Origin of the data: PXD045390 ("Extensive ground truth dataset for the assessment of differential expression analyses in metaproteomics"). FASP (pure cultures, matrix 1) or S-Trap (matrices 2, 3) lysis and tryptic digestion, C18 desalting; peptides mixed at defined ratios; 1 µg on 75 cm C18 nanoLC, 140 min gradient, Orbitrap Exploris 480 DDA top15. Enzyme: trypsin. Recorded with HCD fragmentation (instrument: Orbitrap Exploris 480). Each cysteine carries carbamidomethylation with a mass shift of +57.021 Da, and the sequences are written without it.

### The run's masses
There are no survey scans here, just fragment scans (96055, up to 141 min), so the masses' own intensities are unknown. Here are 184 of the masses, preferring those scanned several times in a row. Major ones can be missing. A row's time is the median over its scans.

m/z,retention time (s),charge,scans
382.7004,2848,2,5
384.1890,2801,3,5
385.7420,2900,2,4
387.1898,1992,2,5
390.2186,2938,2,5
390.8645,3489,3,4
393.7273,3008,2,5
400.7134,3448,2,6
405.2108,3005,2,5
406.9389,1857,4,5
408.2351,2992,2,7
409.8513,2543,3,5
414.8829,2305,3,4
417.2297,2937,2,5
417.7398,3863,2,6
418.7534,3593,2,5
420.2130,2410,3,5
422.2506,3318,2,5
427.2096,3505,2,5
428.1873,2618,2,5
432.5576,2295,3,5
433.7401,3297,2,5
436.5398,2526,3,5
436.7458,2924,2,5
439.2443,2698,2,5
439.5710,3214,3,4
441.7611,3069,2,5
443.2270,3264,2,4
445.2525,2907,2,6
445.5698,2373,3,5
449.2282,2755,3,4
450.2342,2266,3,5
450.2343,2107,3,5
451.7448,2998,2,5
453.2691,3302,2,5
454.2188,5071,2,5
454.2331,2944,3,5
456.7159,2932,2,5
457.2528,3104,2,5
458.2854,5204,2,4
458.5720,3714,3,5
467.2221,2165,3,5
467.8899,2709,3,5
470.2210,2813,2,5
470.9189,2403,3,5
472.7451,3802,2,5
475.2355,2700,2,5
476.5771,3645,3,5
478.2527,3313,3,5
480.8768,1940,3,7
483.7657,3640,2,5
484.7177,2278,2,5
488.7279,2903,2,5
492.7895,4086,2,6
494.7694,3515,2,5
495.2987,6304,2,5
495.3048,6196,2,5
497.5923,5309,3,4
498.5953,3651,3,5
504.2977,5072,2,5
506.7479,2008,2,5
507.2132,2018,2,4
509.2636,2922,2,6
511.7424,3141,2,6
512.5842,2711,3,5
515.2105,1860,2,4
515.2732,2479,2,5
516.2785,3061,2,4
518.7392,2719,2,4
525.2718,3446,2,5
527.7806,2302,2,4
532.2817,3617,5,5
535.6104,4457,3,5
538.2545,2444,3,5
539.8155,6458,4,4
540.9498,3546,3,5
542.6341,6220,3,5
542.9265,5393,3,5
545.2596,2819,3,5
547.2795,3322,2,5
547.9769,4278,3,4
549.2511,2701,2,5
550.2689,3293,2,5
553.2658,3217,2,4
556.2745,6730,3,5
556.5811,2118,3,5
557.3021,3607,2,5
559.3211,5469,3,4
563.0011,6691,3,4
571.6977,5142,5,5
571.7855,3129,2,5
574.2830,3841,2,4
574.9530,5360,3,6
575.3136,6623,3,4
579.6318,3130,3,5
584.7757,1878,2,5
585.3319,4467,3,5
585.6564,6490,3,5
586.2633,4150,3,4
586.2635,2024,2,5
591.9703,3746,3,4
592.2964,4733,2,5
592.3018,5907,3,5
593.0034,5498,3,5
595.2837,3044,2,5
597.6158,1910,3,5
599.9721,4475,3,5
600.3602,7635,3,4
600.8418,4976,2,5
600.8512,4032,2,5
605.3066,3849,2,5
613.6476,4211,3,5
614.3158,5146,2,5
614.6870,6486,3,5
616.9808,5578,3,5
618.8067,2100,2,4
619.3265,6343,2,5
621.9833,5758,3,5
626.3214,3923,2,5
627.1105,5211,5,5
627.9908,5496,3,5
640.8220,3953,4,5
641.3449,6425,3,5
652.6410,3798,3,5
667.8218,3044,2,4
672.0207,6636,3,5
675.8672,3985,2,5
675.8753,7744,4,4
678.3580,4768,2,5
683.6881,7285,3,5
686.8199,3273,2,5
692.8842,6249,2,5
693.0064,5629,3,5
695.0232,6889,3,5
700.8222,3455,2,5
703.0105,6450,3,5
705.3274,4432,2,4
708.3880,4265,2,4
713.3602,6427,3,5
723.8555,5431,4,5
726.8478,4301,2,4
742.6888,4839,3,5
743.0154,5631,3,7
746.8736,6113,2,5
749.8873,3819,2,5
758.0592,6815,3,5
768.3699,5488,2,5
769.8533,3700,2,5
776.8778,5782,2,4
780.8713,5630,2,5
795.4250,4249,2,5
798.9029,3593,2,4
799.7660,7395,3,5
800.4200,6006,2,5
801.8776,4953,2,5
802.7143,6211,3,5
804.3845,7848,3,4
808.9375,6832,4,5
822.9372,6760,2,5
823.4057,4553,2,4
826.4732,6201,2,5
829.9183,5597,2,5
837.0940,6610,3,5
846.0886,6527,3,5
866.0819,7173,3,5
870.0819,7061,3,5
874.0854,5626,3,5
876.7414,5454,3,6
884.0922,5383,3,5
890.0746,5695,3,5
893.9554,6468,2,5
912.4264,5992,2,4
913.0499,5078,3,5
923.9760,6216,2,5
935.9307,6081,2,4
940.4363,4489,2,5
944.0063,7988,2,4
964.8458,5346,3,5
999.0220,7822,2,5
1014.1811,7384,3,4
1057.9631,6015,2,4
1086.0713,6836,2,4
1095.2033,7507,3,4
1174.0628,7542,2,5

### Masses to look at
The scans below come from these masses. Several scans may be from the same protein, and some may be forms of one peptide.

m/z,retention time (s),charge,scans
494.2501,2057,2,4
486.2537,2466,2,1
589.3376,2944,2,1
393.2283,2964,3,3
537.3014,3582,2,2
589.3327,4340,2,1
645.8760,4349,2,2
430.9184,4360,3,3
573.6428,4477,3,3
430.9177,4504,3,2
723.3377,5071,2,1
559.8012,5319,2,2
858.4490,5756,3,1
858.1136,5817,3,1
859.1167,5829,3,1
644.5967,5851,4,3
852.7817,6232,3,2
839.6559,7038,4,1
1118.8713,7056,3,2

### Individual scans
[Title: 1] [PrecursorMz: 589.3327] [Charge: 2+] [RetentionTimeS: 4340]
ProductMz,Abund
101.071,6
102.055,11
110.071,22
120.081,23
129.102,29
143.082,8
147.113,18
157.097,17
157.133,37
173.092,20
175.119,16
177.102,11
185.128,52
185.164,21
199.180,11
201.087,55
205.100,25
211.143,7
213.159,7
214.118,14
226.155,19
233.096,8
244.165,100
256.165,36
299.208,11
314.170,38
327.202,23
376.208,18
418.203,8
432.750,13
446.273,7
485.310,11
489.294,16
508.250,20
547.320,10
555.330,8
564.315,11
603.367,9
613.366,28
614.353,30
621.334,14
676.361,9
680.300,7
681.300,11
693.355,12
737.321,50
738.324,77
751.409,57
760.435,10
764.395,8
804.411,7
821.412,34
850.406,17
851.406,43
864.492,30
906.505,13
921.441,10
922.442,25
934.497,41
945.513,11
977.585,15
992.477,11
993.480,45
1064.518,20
Fragment ions:
| m/z | ion |
|---|---|
| 147.113 | y1 +K |
| 244.165 | y2 +P |
| 485.310 | y5 +AGL |
| 614.353 | y6 +E |
| 751.409 | y7 +H |
| 376.208 | y7^2+ |
| 864.492 | y8 +L |
| 432.750 | y8^2+ |
| 977.585 | y9 +I |
| 489.294 | y9^2+ |
| 201.087 | b2 +AE |
| 314.170 | b3 +I |
| 564.315 | b5 +LH |
| 693.355 | b6 +E |
| 764.395 | b7 +A |
| 821.412 | b8 +G |
| 934.497 | b9 +L |
| 129.102 | y1-18 |
| 226.155 | y2-18 |
| 173.092 | a2 |
| 906.505 | a9 |
| 102.055 | imm(E) |
| 110.071 | imm(H) |
Assignment: AEILHEAGLPK
Reliability: 99%

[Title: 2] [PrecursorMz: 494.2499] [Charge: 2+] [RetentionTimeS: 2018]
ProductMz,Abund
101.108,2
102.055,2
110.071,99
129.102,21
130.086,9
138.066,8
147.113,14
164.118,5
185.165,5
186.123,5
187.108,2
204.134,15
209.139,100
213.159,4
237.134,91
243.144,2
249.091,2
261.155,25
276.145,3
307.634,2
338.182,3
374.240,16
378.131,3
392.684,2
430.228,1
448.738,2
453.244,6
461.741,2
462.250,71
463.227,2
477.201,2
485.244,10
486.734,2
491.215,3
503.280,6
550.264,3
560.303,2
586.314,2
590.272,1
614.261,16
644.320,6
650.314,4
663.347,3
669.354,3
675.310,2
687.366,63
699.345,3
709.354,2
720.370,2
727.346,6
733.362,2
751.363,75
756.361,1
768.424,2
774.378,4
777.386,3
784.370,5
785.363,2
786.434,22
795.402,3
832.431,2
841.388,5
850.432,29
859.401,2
Fragment ions:
| m/z | ion |
|---|---|
| 147.113 | y1 +K |
| 204.134 | y2 +G |
| 261.155 | y3 +G |
| 374.240 | y4 +L |
| 503.280 | y5 +E |
| 650.314 | y6 +M(+15.99) |
| 751.363 | y7 +T |
| 850.432 | y8 +V |
| 237.134 | b2 +HV |
| 338.182 | b3 +T |
| 614.261 | b5 +M(+15.99)E |
| 307.634 | b5^2+ |
| 727.346 | b6 +L |
| 784.370 | b7 +G |
| 392.684 | b7^2+ |
| 841.388 | b8 +G |
| 129.102 | y1-18 |
| 130.086 | y1-17 |
| 186.123 | y2-18 |
| 187.108 | y2-17 |
| 243.144 | y3-18 |
| 586.314 | y6-64 |
| 687.366 | y7-64 |
| 733.362 | y7-18 |
| 786.434 | y8-64 |
| 832.431 | y8-18 |
| 550.264 | b5-64 |
| 663.347 | b6-64 |
| 720.370 | b7-64 |
| 777.386 | b8-64 |
| 209.139 | a2 |
| 699.345 | a6 |
| 462.250 | parent-64^2+ |
| 485.244 | parent-18^2+ |
| 249.091 | int(TM(+15.99)) |
| 378.131 | int(TM(+15.99)E) |
| 477.201 | int(VTM(+15.99)E) |
| 491.215 | int(TM(+15.99)EL) |
| 101.108 | imm(K) |
| 102.055 | imm(E) |
| 110.071 | imm(H) |
Assignment: HVTM(+15.99)ELGGK
Reliability: 99%

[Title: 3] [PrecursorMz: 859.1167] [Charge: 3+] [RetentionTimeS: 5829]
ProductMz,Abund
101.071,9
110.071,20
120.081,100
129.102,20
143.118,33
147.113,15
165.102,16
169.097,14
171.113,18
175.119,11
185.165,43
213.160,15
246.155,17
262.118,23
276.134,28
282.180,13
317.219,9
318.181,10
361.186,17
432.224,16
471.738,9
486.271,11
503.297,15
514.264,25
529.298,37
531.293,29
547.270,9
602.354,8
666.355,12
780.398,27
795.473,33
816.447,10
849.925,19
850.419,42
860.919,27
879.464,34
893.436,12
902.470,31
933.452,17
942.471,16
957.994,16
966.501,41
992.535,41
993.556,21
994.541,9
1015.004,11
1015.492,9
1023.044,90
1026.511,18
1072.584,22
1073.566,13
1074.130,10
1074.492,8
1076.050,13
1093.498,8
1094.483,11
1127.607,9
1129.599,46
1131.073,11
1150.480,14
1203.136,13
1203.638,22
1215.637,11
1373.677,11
Fragment ions:
| m/z | ion |
|---|---|
| 147.113 | y1 +K |
| 317.219 | y3 +VA |
| 529.298 | y5 +PD |
| 666.355 | y6 +H |
| 780.398 | y7 +N |
| 879.464 | y8 +V |
| 816.447 | y15^2+ |
| 902.470 | y17^2+ +GD |
| 966.501 | y18^2+ +Q |
| 1023.044 | y19^2+ +I |
| 1129.599 | y21^2+ +NV |
| 1203.136 | y22^2+ +F |
| 171.113 | b2 +GL |
| 318.181 | b3 +F |
| 432.224 | b4 +N |
| 531.293 | b5 +V |
| 1373.677 | b13 |
| 129.102 | y1-18 |
| 957.994 | y18-17^2+ |
| 514.264 | b5-17 |
| 143.118 | a2 |
| 503.297 | a5 |
| 185.165 | int(VI-28) |
| 213.160 | int(VI) |
| 262.118 | int(FN) |
| 361.186 | int(FNV) |
| 101.071 | imm(Q) |
| 110.071 | imm(H) |
| 120.081 | imm(F) |
| 1203.638 | y22^2+ isotope |
Assignment: GLFNVIQGDRDTGPLLVNHPDVAK
Reliability: 90%

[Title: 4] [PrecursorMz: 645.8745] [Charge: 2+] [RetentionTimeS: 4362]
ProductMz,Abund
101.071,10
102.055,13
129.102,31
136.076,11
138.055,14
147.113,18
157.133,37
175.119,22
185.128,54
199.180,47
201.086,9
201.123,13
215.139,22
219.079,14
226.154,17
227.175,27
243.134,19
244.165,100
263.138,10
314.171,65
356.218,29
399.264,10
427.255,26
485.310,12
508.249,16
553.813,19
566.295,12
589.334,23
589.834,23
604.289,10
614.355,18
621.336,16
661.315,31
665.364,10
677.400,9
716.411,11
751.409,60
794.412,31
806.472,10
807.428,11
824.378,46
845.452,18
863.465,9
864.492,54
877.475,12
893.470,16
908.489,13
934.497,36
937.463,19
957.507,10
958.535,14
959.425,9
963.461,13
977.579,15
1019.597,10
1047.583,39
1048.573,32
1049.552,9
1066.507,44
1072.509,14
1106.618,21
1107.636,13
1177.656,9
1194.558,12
Against scan 1, the neutral mass is about 113.08 Da heavier. Shared peaks include that scan's y1, y2, y5, y6, y7, y8 and y9. Shifted by that mass: scan 1's b2 to 314.171 (b3 here), b3 to 427.255 (b4 here), b5 to 677.400 (b6 here), b7 to 877.475 (b8 here), b8 to 934.497 (b9 here).
Fragment ions:
| m/z | ion |
|---|---|
| 147.113 | y1 +K |
| 244.165 | y2 +P |
| 485.310 | y5 +AGL |
| 614.355 | y6 +E |
| 751.409 | y7 +H |
| 864.492 | y8 +L |
| 977.579 | y9 +I |
| 1106.618 | y10 +E |
| 553.813 | y10^2+ |
| 1177.656 | y11 +A |
| 589.334 | y11^2+ |
| 185.128 | b2 +IA |
| 314.171 | b3 +E |
| 427.255 | b4 +I |
| 677.400 | b6 +LH |
| 877.475 | b8 +EA |
| 934.497 | b9 +G |
| 1047.583 | b10 +L |
| 129.102 | y1-18 |
| 226.154 | y2-18 |
| 157.133 | a2 |
| 201.086 | int(AE) |
| 215.139 | int(EI-28) |
| 243.134 | int(EI) |
| 102.055 | imm(E) |
| 589.834 | y11^2+ isotope |
Assignment: IAEILHEAGLPK
Reliability: 99%
Probable second peptide in the scan: IIEIYGPESSGK (2+, m/z 646.84): b2 227.175, b3 356.218, y6 604.289, y7 661.315, y8 824.378, y9 937.463, y10 1066.507

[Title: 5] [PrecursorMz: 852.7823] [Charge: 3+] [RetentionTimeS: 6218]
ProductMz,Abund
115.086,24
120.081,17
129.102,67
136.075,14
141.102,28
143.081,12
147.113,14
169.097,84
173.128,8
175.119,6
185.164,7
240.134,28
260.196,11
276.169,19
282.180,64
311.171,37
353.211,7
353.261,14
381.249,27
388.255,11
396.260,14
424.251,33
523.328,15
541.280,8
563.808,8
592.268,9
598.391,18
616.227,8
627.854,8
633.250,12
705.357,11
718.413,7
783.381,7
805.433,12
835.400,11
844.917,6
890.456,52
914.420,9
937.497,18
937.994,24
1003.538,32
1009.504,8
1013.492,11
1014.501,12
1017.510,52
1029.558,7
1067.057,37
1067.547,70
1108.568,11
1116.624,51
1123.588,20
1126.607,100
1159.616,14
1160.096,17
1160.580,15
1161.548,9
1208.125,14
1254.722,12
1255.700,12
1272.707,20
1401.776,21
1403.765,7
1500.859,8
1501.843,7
Fragment ions:
| m/z | ion |
|---|---|
| 147.113 | y1 +K |
| 260.196 | y2 +L |
| 388.255 | y4 +GA |
| 598.391 | y6 +PL |
| 1029.558 | y10 |
| 1126.607 | y11 +P |
| 563.808 | y11^2+ |
| 627.854 | y12^2+ +K |
| 1401.776 | y13 +F |
| 937.497 | y18^2+ |
| 1017.510 | y19^2+ +C |
| 1123.588 | y21^2+ +LV |
| 143.081 | b2 +AA |
| 240.134 | b3 +P |
| 311.171 | b4 +A |
| 424.251 | b5 +L |
| 523.328 | b6 +V |
| 129.102 | y1-18 |
| 115.086 | a2 |
| 396.260 | a5 |
| 282.180 | int(PAL) |
| 381.249 | int(PALV) |
| 541.280 | int(PALVC) |
| 120.081 | imm(F) |
| 937.994 | y18^2+ isotope |
Assignment: AAPALVCGNAMVFKPSENTPLGALK
Reliability: 99%

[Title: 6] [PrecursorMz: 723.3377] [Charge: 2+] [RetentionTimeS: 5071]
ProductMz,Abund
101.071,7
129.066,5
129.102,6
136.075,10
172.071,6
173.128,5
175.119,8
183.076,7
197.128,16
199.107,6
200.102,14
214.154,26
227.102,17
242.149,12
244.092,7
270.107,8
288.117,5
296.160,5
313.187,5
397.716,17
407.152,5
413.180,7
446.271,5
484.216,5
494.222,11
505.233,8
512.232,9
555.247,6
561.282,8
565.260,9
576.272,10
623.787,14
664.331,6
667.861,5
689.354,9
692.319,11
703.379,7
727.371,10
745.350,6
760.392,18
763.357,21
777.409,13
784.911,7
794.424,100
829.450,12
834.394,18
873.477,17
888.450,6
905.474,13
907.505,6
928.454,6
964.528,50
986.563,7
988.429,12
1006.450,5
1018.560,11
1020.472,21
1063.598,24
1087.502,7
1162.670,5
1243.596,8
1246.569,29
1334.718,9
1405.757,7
Fragment ions:
| m/z | ion |
|---|---|
| 175.119 | y1 +R |
| 561.282 | y5 |
| 692.319 | y6 +M |
| 763.357 | y7 +A |
| 834.394 | y8 +A |
| 1020.472 | y9 +W |
| 1246.569 | y11 +PE |
| 623.787 | y11^2+ |
| 200.102 | b2 +AQ |
| 745.350 | y7-18 |
| 183.076 | b2-17 |
| 413.180 | int(PEW) |
| 484.216 | int(PEWA) |
| 101.071 | imm(Q) |
Assignment: AQPEWAAMSPMAR
Reliability: 99%
Probable second peptide in the scan: GNASEIIALAGGESR (2+, m/z 722.87): b2 172.071, y5 505.233, y6 576.272, y7 689.354, y8 760.392, y9 873.477, y10 986.563

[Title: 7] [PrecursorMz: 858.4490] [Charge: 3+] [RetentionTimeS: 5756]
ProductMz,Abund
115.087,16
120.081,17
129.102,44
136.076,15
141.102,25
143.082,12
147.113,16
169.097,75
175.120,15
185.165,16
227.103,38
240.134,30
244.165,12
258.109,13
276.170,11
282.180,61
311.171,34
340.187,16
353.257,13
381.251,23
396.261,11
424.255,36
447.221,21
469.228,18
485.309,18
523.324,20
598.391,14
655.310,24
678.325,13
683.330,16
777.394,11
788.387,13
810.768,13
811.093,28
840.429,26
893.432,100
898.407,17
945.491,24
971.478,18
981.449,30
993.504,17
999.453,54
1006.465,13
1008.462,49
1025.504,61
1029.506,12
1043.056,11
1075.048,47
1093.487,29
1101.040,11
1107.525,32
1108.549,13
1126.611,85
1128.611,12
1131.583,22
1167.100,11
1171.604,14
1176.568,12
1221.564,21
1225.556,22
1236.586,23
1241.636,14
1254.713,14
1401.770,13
Fragment ions:
| m/z | ion |
|---|---|
| 147.113 | y1 +K |
| 598.391 | y6 |
| 1126.611 | y11 |
| 1254.713 | y12 +K |
| 1401.770 | y13 +F |
| 945.491 | y18^2+ |
| 1025.504 | y19^2+ +C |
| 1075.048 | y20^2+ +V |
| 1131.583 | y21^2+ +L |
| 1167.100 | y22^2+ +A |
| 143.082 | b2 +AA |
| 240.134 | b3 +P |
| 311.171 | b4 +A |
| 424.255 | b5 +L |
| 523.324 | b6 +V |
| 129.102 | y1-18 |
| 993.504 | y19-64^2+ |
| 115.087 | a2 |
| 396.261 | a5 |
| 282.180 | int(PAL) |
| 381.251 | int(PALV) |
| 120.081 | imm(F) |
Assignment: AAPALVCGNAM(+15.99)VFKPSENTPLGALK isolated at M+1
Reliability: 90%

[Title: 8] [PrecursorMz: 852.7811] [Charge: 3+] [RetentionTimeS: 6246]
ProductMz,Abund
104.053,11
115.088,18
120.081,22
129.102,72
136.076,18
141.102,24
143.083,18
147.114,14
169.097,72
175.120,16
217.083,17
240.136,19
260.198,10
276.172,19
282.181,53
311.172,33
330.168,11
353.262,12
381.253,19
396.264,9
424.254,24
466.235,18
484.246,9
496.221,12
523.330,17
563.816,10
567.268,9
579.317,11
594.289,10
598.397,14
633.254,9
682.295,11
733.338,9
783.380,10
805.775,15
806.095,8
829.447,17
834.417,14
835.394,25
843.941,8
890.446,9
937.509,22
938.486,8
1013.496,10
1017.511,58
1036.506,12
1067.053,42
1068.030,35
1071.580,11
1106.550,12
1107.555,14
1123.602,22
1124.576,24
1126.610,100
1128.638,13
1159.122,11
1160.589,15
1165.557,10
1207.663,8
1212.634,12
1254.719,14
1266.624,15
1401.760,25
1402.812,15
The same precursor as scan 5 and at about the same time. Shared peaks include scan 5's y2, y6, y11, y11^2+, y13, y18^2+, y19^2+ and y21^2+.
Fragment ions:
| m/z | ion |
|---|---|
| 147.114 | y1 +K |
| 260.198 | y2 +L |
| 598.397 | y6 |
| 1126.610 | y11 |
| 563.816 | y11^2+ |
| 1254.719 | y12 +K |
| 1401.760 | y13 +F |
| 937.509 | y18^2+ |
| 1017.511 | y19^2+ +C |
| 1067.053 | y20^2+ +V |
| 1123.602 | y21^2+ +L |
| 1159.122 | y22^2+ +A |
| 1207.663 | y23^2+ +P |
| 143.083 | b2 +AA |
| 240.136 | b3 +P |
| 311.172 | b4 +A |
| 424.254 | b5 +L |
| 523.330 | b6 +V |
| 129.102 | y1-18 |
| 115.088 | a2 |
| 396.264 | a5 |
| 282.181 | int(PAL) |
| 381.253 | int(PALV) |
| 104.053 | imm(M) |
| 120.081 | imm(F) |
Assignment: AAPALVCGNAMVFKPSENTPLGALK
Reliability: 99%

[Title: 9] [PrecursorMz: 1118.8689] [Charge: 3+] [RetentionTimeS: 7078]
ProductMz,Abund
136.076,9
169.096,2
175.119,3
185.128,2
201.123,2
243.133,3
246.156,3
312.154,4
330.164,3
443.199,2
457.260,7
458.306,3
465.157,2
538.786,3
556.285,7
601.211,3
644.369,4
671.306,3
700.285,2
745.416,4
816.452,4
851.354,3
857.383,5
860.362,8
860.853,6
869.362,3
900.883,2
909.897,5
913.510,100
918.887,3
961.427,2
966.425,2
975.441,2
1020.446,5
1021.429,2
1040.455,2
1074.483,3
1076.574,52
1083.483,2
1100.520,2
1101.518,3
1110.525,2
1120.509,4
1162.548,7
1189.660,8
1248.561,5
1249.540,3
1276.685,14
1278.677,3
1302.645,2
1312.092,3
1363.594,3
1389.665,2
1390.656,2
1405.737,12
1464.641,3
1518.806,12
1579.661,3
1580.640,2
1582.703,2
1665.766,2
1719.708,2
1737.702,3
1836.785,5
Fragment ions:
| m/z | ion |
|---|---|
| 175.119 | y1 +R |
| 246.156 | y2 +A |
| 458.306 | y4 +VI |
| 644.369 | y6 +GE |
| 745.416 | y7 +T |
| 816.452 | y8 +A |
| 913.510 | y9 +P |
| 457.260 | y9^2+ |
| 1076.574 | y10 +Y |
| 538.786 | y10^2+ |
| 1189.660 | y11 +L |
| 1276.685 | y12 +S |
| 1405.737 | y13 +E |
| 1518.806 | y14 +I |
| 443.199 | b4 |
| 556.285 | b5 +I |
| 671.306 | b6 +D |
| 857.383 | b8 +GE |
| 1020.446 | b9 +Y |
| 1248.561 | b11 +VE |
| 1363.594 | b12 +D |
| 1464.641 | b13 +T |
| 1579.661 | b14 +D |
| 1737.702 | b16 +GT |
| 869.362 | b16^2+ |
| 1836.785 | b17 +V |
| 918.887 | b17^2+ |
| 975.441 | b18^2+ +I |
| 1083.483 | b20^2+ +ES |
| 1101.518 | b10-18 |
| 1719.708 | b16-18 |
| 860.362 | b16-18^2+ |
| 909.897 | b17-18^2+ |
| 966.425 | b18-18^2+ |
| 1074.483 | b20-18^2+ |
| 169.096 | int(PA) |
| 185.128 | int(IA) |
| 201.123 | int(TV) |
| 243.133 | int(IE) |
| 312.154 | int(IES-18) |
| 330.164 | int(IES) |
| 465.157 | int(DGEY) |
| 136.076 | imm(Y) |
Assignment: ASHFIDGEYVEDTDGTVIESLYPATGEVIAR
Reliability: 99%

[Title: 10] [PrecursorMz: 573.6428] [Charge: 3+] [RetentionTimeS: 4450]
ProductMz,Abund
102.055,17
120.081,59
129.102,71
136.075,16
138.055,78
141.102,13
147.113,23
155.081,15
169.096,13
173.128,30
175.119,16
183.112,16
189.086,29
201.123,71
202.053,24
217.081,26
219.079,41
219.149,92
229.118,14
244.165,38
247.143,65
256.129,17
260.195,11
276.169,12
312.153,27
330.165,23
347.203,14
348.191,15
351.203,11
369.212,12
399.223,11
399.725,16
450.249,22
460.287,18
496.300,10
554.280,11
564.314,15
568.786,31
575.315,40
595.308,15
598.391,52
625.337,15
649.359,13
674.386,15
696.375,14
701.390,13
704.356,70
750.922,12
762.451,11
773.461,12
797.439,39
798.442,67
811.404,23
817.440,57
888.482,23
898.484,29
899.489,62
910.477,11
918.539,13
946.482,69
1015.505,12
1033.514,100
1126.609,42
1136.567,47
Compared with scan 8, the neutral mass is about 837.41 Da lighter. Recurring here: that scan's y1, y2, y6 and y11.
Fragment ions:
| m/z | ion |
|---|---|
| 147.113 | y1 +K |
| 260.195 | y2 +L |
| 598.391 | y6 |
| 1126.609 | y11 |
| 701.390 | y13^2+ +FK |
| 750.922 | y14^2+ +V |
| 219.079 | b2 +AM(+15.99) |
| 129.102 | y1-18 |
| 155.081 | b2-64 |
| 102.055 | imm(E) |
| 120.081 | imm(F) |
Assignment: AM(+15.99)VFKPSENTPLGALK
Reliability: 90%

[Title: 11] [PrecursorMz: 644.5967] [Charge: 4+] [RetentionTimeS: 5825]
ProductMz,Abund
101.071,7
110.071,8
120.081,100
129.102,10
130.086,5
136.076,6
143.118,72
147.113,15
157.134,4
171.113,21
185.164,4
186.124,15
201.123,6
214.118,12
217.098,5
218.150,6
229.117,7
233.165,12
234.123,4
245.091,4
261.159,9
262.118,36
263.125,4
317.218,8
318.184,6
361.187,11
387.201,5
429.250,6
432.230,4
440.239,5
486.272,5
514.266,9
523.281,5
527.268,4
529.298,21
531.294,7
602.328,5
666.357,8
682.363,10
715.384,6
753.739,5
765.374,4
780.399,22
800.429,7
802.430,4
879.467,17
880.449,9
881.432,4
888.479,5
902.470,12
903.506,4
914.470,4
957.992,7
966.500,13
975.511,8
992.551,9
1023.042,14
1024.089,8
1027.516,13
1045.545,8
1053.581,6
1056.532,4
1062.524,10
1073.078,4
The same neutral mass as scan 3, at another charge and at about the same time. The peaks in common include that scan's y3, y5, y6, y7, y8, y17^2+, y18^2+ and y19^2+.
Fragment ions:
| m/z | ion |
|---|---|
| 147.113 | y1 +K |
| 218.150 | y2 +A |
| 317.218 | y3 +V |
| 529.298 | y5 +PD |
| 666.357 | y6 +H |
| 780.399 | y7 +N |
| 879.467 | y8 +V |
| 440.239 | y8^2+ |
| 992.551 | y9 +L |
| 902.470 | y17^2+ |
| 966.500 | y18^2+ +Q |
| 1023.042 | y19^2+ +I |
| 682.363 | y19^3+ |
| 802.430 | y22^3+ +FNV |
| 171.113 | b2 +GL |
| 318.184 | b3 +F |
| 531.294 | b5 +NV |
| 715.384 | b20^3+ |
| 129.102 | y1-18 |
| 130.086 | y1-17 |
| 201.123 | y2-17 |
| 957.992 | y18-17^2+ |
| 514.266 | b5-17 |
| 143.118 | a2 |
| 186.124 | int(NV-28) |
| 214.118 | int(NV) |
| 233.165 | int(LF-28) |
| 234.123 | int(FN-28) |
| 261.159 | int(LF) |
| 262.118 | int(FN) |
| 361.187 | int(FNV) |
| 101.071 | imm(Q) |
| 110.071 | imm(H) |
| 120.081 | imm(F) |
Assignment: GLFNVIQGDRDTGPLLVNHPDVAK
Reliability: 99%

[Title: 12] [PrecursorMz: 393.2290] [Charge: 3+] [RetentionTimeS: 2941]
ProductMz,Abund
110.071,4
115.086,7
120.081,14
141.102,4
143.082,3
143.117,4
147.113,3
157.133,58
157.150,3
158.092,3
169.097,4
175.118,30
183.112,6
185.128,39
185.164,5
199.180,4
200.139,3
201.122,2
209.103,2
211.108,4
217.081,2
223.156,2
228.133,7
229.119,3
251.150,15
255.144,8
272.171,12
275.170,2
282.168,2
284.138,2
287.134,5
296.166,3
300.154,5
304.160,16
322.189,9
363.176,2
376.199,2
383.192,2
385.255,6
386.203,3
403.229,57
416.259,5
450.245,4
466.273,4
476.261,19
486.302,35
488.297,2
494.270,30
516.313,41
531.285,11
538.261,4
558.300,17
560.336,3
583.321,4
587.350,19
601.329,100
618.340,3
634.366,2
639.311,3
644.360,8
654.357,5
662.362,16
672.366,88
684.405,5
Fragment ions:
| m/z | ion |
|---|---|
| 175.118 | y1 +R |
| 304.160 | y2 +E |
| 403.229 | y3 +V |
| 516.313 | y4 +I |
| 587.350 | y5 +A |
| 684.405 | y6 +P |
| 251.150 | b2 +LH |
| 322.189 | b3 +A |
| 494.270 | b5 +AT |
| 296.166 | b6^2+ +P |
| 662.362 | b7 +A |
| 158.092 | y1-17 |
| 287.134 | y2-17 |
| 386.203 | y3-17 |
| 476.261 | b5-18 |
| 223.156 | a2 |
| 466.273 | a5 |
| 634.366 | a7 |
| 110.071 | imm(H) |
Assignment: LHAATPAIVER
Reliability: 99%

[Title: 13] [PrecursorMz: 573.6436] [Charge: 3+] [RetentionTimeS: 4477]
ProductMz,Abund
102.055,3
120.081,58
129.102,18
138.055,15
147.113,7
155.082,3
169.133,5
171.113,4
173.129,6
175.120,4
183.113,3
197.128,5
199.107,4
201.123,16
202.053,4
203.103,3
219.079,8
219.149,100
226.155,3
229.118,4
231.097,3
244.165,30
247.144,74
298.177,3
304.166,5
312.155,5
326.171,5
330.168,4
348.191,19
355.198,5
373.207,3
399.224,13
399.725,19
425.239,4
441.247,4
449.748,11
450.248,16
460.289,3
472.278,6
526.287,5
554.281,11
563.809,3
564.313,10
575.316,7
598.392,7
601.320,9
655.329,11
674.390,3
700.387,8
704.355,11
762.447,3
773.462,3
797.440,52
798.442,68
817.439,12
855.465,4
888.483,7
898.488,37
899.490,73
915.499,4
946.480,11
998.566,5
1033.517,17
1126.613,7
Fragment ions:
| m/z | ion |
|---|---|
| 147.113 | y1 +K |
| 598.392 | y6 |
| 1126.613 | y11 |
| 563.809 | y11^2+ |
| 219.079 | b2 +AM(+15.99) |
| 129.102 | y1-18 |
| 155.082 | b2-64 |
| 102.055 | imm(E) |
| 120.081 | imm(F) |
Assignment: AM(+15.99)VFKPSENTPLGALK
Reliability: 30%

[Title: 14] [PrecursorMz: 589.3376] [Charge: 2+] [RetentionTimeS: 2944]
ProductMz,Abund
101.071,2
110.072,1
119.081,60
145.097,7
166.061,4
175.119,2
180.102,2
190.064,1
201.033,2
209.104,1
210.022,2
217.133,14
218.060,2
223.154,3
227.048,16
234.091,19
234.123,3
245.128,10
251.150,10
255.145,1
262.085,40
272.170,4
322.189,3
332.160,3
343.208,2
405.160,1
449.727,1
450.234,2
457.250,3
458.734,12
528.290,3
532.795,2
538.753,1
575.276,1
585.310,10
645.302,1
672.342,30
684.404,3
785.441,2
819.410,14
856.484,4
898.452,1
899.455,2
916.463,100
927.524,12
Same neutral mass as scan 12, at another charge and at about the same time. Shared peaks include scan 12's b2, b3, y1 and y6.
Fragment ions:
| m/z | ion |
|---|---|
| 175.119 | y1 +R |
| 684.404 | y6 |
| 856.484 | y8 +AT |
| 927.524 | y9 +A |
| 532.795 | y10^2+ +H |
| 251.150 | b2 +LH |
| 322.189 | b3 +A |
| 223.154 | a2 |
| 110.072 | imm(H) |
Assignment: LHAATPAIVER
Reliability: 90%
Probable second peptide in the scan: TCPFSGANAPR (2+, m/z 589.27): b2 262.085, y2 272.170, y3 343.208, y4 457.250, y5 528.290, y6 585.310, y7 672.342, y8 819.410, y9 916.463

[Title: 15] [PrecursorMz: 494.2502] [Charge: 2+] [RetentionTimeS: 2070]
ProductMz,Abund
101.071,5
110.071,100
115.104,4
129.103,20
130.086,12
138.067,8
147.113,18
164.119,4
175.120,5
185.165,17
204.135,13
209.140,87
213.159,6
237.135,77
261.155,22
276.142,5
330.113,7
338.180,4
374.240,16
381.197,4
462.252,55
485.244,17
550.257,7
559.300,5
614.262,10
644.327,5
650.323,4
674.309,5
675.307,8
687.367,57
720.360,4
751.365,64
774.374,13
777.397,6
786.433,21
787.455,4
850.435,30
Same precursor as scan 2. Recurring here: that scan's b5, y1, y2, y3, y4, y6, y7 and y8.
Fragment ions:
| m/z | ion |
|---|---|
| 147.113 | y1 +K |
| 204.135 | y2 +G |
| 261.155 | y3 +G |
| 374.240 | y4 +L |
| 650.323 | y6 +M(+15.99)E |
| 751.365 | y7 +T |
| 850.435 | y8 +V |
| 237.135 | b2 +HV |
| 338.180 | b3 +T |
| 614.262 | b5 +M(+15.99)E |
| 129.103 | y1-18 |
| 130.086 | y1-17 |
| 687.367 | y7-64 |
| 786.433 | y8-64 |
| 209.140 | a2 |
| 462.252 | parent-64^2+ |
| 485.244 | parent-18^2+ |
| 110.071 | imm(H) |
Assignment: HVTM(+15.99)ELGGK
Reliability: 99%

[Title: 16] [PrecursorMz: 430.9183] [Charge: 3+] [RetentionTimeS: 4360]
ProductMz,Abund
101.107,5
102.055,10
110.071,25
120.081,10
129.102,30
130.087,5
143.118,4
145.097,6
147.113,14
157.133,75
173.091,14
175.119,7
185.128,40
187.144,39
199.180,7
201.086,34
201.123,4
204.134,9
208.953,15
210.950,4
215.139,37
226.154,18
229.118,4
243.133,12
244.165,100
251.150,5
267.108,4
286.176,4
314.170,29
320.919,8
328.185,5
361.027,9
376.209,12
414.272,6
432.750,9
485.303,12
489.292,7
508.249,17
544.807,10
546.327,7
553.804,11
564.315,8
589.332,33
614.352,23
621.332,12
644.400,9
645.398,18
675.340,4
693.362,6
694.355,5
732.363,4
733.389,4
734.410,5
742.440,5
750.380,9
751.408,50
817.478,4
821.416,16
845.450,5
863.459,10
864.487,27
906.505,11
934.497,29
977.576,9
The same neutral mass as scan 4, in a different charge state and at about the same time. Recurring here: scan 4's y1, y2, y5, y6, y7, y8, y9 and y11^2+.
Fragment ions:
| m/z | ion |
|---|---|
| 147.113 | y1 +K |
| 244.165 | y2 +P |
| 414.272 | y4 +GL |
| 485.303 | y5 +A |
| 614.352 | y6 +E |
| 751.408 | y7 +H |
| 376.209 | y7^2+ |
| 864.487 | y8 +L |
| 432.750 | y8^2+ |
| 977.576 | y9 +I |
| 489.292 | y9^2+ |
| 589.332 | y11^2+ +AE |
| 185.128 | b2 +IA |
| 314.170 | b3 +E |
| 934.497 | b9 |
| 129.102 | y1-18 |
| 130.087 | y1-17 |
| 226.154 | y2-18 |
| 544.807 | y10-18^2+ |
| 157.133 | a2 |
| 286.176 | a3 |
| 906.505 | a9 |
| 173.091 | int(AE-28) |
| 201.086 | int(AE) |
| 215.139 | int(EI-28) |
| 243.133 | int(EI) |
| 251.150 | int(LH) |
| 267.108 | int(HE) |
| 101.107 | imm(K) |
| 102.055 | imm(E) |
| 110.071 | imm(H) |
Assignment: IAEILHEAGLPK
Reliability: 99%

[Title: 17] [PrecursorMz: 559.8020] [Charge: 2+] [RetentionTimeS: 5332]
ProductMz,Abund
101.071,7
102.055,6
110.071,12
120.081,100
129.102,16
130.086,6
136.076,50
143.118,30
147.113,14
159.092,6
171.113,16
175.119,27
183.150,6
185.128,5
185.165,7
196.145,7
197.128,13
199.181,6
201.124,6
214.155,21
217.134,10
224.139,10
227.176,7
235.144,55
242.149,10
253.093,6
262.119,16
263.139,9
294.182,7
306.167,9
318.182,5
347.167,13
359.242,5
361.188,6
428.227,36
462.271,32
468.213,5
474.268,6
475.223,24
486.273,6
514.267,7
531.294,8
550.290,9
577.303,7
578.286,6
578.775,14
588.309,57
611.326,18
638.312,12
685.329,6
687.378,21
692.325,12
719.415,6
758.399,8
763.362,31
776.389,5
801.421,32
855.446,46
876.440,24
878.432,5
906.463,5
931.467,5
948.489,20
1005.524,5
Compared with scan 3, the neutral mass is about 1456.74 Da lighter. Recurring here: that scan's b2, b3 and b5.
Fragment ions:
| m/z | ion |
|---|---|
| 175.119 | y1 +R |
| 347.167 | y3 +GD |
| 475.223 | y4 +Q |
| 588.309 | y5 +I |
| 687.378 | y6 +V |
| 801.421 | y7 +N |
| 948.489 | y8 +F |
| 171.113 | b2 +GL |
| 318.182 | b3 +F |
| 531.294 | b5 +NV |
| 931.467 | y8-17 |
| 514.267 | b5-17 |
| 143.118 | a2 |
| 361.188 | int(FNV) |
| 474.268 | int(LFNV) |
| 101.071 | imm(Q) |
| 120.081 | imm(F) |
Assignment: GLFNVIQGDR
Reliability: 99%

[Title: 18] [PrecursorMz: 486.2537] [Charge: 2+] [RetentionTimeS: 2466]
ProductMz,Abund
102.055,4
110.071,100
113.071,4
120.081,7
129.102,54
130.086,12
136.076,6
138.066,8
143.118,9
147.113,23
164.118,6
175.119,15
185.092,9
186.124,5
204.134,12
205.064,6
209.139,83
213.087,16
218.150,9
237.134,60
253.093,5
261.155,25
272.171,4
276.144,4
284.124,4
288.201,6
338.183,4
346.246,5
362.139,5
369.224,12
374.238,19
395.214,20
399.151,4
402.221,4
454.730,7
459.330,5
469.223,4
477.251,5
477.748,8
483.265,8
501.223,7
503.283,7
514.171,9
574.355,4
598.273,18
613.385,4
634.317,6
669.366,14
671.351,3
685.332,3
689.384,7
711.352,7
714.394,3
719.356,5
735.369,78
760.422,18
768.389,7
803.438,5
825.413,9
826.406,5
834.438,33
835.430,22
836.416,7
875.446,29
Relative to scan 2, this peptide measures about 15.99 Da lighter. The peaks in common include scan 2's b2, b3, y1, y2, y3, y4 and y5. Moved by the same mass: scan 2's b5 to 598.273, b6 to 711.352, y6 to 634.317, y7 to 735.369, y8 to 834.438.
Fragment ions:
| m/z | ion |
|---|---|
| 147.113 | y1 +K |
| 204.134 | y2 +G |
| 261.155 | y3 +G |
| 374.238 | y4 +L |
| 503.283 | y5 +E |
| 634.317 | y6 +M |
| 735.369 | y7 +T |
| 834.438 | y8 +V |
| 237.134 | b2 +HV |
| 338.183 | b3 +T |
| 469.223 | b4 +M |
| 598.273 | b5 +E |
| 711.352 | b6 +L |
| 129.102 | y1-18 |
| 130.086 | y1-17 |
| 186.124 | y2-18 |
| 209.139 | a2 |
| 477.251 | parent-18^2+ |
| 362.139 | int(TME) |
| 102.055 | imm(E) |
| 110.071 | imm(H) |
Assignment: HVTMELGGK
Reliability: 99%

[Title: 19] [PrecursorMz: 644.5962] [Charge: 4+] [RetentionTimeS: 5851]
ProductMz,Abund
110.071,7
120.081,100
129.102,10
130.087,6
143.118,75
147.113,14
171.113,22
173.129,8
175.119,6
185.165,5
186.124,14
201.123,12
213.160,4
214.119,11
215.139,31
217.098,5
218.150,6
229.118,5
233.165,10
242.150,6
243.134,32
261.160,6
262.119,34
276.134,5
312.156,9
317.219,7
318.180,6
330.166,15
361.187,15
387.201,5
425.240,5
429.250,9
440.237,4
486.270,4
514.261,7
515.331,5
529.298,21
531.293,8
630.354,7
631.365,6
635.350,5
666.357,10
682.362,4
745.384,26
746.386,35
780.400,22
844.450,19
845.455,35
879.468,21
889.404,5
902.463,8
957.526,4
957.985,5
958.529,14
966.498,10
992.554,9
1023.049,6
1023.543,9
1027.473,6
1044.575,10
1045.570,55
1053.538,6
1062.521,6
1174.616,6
The same precursor as scan 11 and at about the same time. Recurring here: scan 11's y7, y8, y8^2+, y9, y17^2+, y18^2+, y19^2+ and y19^3+.
Fragment ions:
| m/z | ion |
|---|---|
| 147.113 | y1 +K |
| 218.150 | y2 +A |
| 317.219 | y3 +V |
| 529.298 | y5 +PD |
| 666.357 | y6 +H |
| 780.400 | y7 +N |
| 879.468 | y8 +V |
| 440.237 | y8^2+ |
| 992.554 | y9 +L |
| 630.354 | y12^2+ +GPL |
| 902.463 | y17^2+ |
| 966.498 | y18^2+ +Q |
| 1023.049 | y19^2+ +I |
| 682.362 | y19^3+ |
| 171.113 | b2 +GL |
| 318.180 | b3 +F |
| 531.293 | b5 +NV |
| 129.102 | y1-18 |
| 130.087 | y1-17 |
| 201.123 | y2-17 |
| 957.985 | y18-17^2+ |
| 514.261 | b5-17 |
| 143.118 | a2 |
| 185.165 | int(VI-28) |
| 186.124 | int(NV-28) |
| 213.160 | int(VI) |
| 214.119 | int(NV) |
| 233.165 | int(LF-28) |
| 242.150 | int(IQ) |
| 261.160 | int(LF) |
| 262.119 | int(FN) |
| 312.156 | int(PDV) |
| 361.187 | int(FNV) |
| 110.071 | imm(H) |
| 120.081 | imm(F) |
| 1023.543 | y19^2+ isotope |
Assignment: GLFNVIQGDRDTGPLLVNHPDVAK
Reliability: 99%
Probable second peptide in the scan: LESLVDDLVQR (2+, m/z 643.85): y1 175.119, b2 243.134, b3 330.166, y4 515.331, y6 745.384, y7 844.450, y9 1044.575

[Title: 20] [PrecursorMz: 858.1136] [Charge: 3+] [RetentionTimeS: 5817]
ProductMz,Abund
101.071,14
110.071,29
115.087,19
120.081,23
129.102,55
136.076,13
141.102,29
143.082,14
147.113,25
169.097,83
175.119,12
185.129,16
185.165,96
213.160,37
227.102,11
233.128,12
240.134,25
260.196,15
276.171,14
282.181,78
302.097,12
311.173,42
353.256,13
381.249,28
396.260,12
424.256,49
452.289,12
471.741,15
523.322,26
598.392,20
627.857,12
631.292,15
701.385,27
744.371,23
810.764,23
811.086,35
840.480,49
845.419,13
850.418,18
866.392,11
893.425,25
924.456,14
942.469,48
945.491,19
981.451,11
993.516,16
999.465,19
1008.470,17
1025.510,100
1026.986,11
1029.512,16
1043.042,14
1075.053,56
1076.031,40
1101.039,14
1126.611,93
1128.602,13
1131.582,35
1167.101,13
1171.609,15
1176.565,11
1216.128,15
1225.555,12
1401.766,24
Compared with scan 5, this peptide measures about 15.99 Da heavier. The peaks in common include scan 5's b5, b6, y1, y2, y6, y11, y12^2+ and y13. Shifted by that mass, divided by the ion's charge: scan 5's y18^2+ to 945.491, y19^2+ to 1025.510, y21^2+ to 1131.582.
Fragment ions:
| m/z | ion |
|---|---|
| 147.113 | y1 +K |
| 260.196 | y2 +L |
| 598.392 | y6 |
| 1126.611 | y11 |
| 627.857 | y12^2+ +K |
| 1401.766 | y13 +F |
| 701.385 | y13^2+ |
| 945.491 | y18^2+ |
| 1025.510 | y19^2+ +C |
| 1075.053 | y20^2+ +V |
| 1131.582 | y21^2+ +L |
| 1167.101 | y22^2+ +A |
| 143.082 | b2 +AA |
| 240.134 | b3 +P |
| 311.173 | b4 +A |
| 424.256 | b5 +L |
| 523.322 | b6 +V |
| 129.102 | y1-18 |
| 1043.042 | y20-64^2+ |
| 115.087 | a2 |
| 396.260 | a5 |
| 282.181 | int(PAL) |
| 381.249 | int(PALV) |
| 452.289 | int(PLGAL) |
| 120.081 | imm(F) |
Assignment: AAPALVCGNAM(+15.99)VFKPSENTPLGALK
Reliability: 99%

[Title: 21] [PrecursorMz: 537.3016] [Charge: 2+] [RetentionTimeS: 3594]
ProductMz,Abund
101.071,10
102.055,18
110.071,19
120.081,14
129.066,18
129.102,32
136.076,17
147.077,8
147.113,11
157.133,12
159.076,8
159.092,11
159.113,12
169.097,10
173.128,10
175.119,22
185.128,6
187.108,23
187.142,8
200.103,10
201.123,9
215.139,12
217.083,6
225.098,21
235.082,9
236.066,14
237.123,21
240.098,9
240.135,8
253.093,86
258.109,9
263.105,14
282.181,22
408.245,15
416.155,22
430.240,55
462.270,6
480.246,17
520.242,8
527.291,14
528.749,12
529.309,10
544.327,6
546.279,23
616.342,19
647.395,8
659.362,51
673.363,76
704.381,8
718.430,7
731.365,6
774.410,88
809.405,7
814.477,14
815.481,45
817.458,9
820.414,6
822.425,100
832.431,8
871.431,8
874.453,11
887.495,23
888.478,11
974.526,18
Fragment ions:
| m/z | ion |
|---|---|
| 175.119 | y1 +R |
| 430.240 | y4 +PTG |
| 529.309 | y5 +V |
| 616.342 | y6 +S |
| 673.363 | y7 +G |
| 774.410 | y8 +T |
| 887.495 | y9 +L |
| 974.526 | y10 +S |
| 187.108 | b2 +VS |
| 169.097 | b2-18 |
| 282.181 | b3-18 |
| 159.113 | a2 |
Assignment: VSLTGSVPTGR
Reliability: 99%
Probable second peptide in the scan: DHYLNWAR (2+, m/z 537.76): b2 253.093, b3 416.155, y4 546.279, y5 659.362, y6 822.425

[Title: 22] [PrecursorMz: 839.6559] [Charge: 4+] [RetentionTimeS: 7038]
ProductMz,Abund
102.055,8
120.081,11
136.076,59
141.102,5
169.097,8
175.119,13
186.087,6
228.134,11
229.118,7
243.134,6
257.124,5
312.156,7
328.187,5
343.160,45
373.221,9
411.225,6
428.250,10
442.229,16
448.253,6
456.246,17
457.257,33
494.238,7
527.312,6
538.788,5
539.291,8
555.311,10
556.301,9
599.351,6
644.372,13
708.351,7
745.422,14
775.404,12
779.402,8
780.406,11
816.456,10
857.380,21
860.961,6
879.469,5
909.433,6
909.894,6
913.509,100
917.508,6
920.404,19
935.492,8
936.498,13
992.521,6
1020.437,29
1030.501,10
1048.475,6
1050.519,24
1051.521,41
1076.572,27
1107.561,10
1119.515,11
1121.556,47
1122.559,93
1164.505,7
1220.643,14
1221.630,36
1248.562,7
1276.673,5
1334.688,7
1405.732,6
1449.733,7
Fragment ions:
| m/z | ion |
|---|---|
| 175.119 | y1 +R |
| 644.372 | y6 |
| 745.422 | y7 +T |
| 816.456 | y8 +A |
| 913.509 | y9 +P |
| 457.257 | y9^2+ |
| 1076.572 | y10 +Y |
| 538.788 | y10^2+ |
| 1276.673 | y12 +SL |
| 1405.732 | y13 +E |
| 857.380 | b8 |
| 1020.437 | b9 +Y |
| 1119.515 | b10 +V |
| 1248.562 | b11 +E |
| 448.253 | y9-18^2+ |
| 879.469 | y17-18^2+ |
| 909.894 | b17-18^2+ |
| 102.055 | imm(E) |
| 120.081 | imm(F) |
| 136.076 | imm(Y) |
| 539.291 | y10^2+ isotope |
Assignment: ASHFIDGEYVEDTDGTVIESLYPATGEVIAR isolated at M+1
Reliability: 90%

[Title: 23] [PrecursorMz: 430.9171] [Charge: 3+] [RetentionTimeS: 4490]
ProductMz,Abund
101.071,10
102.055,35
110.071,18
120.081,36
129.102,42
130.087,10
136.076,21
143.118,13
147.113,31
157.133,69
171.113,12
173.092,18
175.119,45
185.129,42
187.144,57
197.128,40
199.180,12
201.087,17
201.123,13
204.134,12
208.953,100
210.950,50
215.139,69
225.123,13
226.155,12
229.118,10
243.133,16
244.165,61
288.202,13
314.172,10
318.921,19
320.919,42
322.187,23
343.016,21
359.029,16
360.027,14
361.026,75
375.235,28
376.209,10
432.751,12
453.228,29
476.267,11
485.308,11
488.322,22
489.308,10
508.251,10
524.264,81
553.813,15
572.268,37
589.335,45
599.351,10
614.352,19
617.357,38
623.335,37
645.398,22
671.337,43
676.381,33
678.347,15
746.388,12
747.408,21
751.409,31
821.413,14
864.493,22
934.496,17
The same precursor as scan 16, but 2 min later. Shared peaks include scan 16's y2, y5, y6, y7, y7^2+, y8, y8^2+ and y11^2+.
Fragment ions:
| m/z | ion |
|---|---|
| 147.113 | y1 +K |
| 244.165 | y2 +P |
| 485.308 | y5 +AGL |
| 614.352 | y6 +E |
| 751.409 | y7 +H |
| 376.209 | y7^2+ |
| 864.493 | y8 +L |
| 432.751 | y8^2+ |
| 553.813 | y10^2+ +EI |
| 589.335 | y11^2+ +A |
| 185.129 | b2 +IA |
| 314.172 | b3 +E |
| 934.496 | b9 |
| 129.102 | y1-18 |
| 130.087 | y1-17 |
| 226.155 | y2-18 |
| 157.133 | a2 |
| 102.055 | imm(E) |
| 110.071 | imm(H) |
Assignment: IAEILHEAGLPK
Reliability: 99%
Probable second peptide in the scan: KDEAAGVVAMFR (3+, m/z 431.89): y1 175.119, y2 322.187, y3 453.228, y4 524.264, b6 572.268, y5 623.335, b7 671.337

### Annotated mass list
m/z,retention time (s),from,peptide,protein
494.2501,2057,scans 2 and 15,HVTM(+15.99)ELGGK,betB
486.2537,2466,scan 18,HVTMELGGK,betB
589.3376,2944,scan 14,LHAATPAIVER,betB
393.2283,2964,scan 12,LHAATPAIVER,betB
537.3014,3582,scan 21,VSLTGSVPTGR,betB
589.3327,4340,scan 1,AEILHEAGLPK,betB
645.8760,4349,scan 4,IAEILHEAGLPK,betB
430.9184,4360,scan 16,IAEILHEAGLPK,betB
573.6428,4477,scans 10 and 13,AM(+15.99)VFKPSENTPLGALK,betB
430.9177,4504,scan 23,IAEILHEAGLPK,betB
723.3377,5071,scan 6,AQPEWAAMSPMAR,betB
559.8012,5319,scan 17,GLFNVIQGDR,betB
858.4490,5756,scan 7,AAPALVCGNAM(+15.99)VFKPSENTPLGALK isolated at M+1,betB
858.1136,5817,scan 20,AAPALVCGNAM(+15.99)VFKPSENTPLGALK,betB
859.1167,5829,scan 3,GLFNVIQGDRDTGPLLVNHPDVAK,betB
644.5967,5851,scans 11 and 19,GLFNVIQGDRDTGPLLVNHPDVAK,betB
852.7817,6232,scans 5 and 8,AAPALVCGNAMVFKPSENTPLGALK,betB
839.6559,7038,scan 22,ASHFIDGEYVEDTDGTVIESLYPATGEVIAR isolated at M+1,betB
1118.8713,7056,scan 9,ASHFIDGEYVEDTDGTVIESLYPATGEVIAR,betB

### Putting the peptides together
- Scans 1, 2, 3, 4, 5, 6, 7, 8, 9, 10, 11, 12, 14, 15, 16, 17, 18, 19, 20, 21, 22 and 23: 11 peptides of Betaine aldehyde dehydrogenase (betB, Q1MJU3, Rhizobium johnstonii). These scans cover residues 7-48, 56-68, 163-234 and 246-254 of its 487 residues. Scan 13 may belong here too.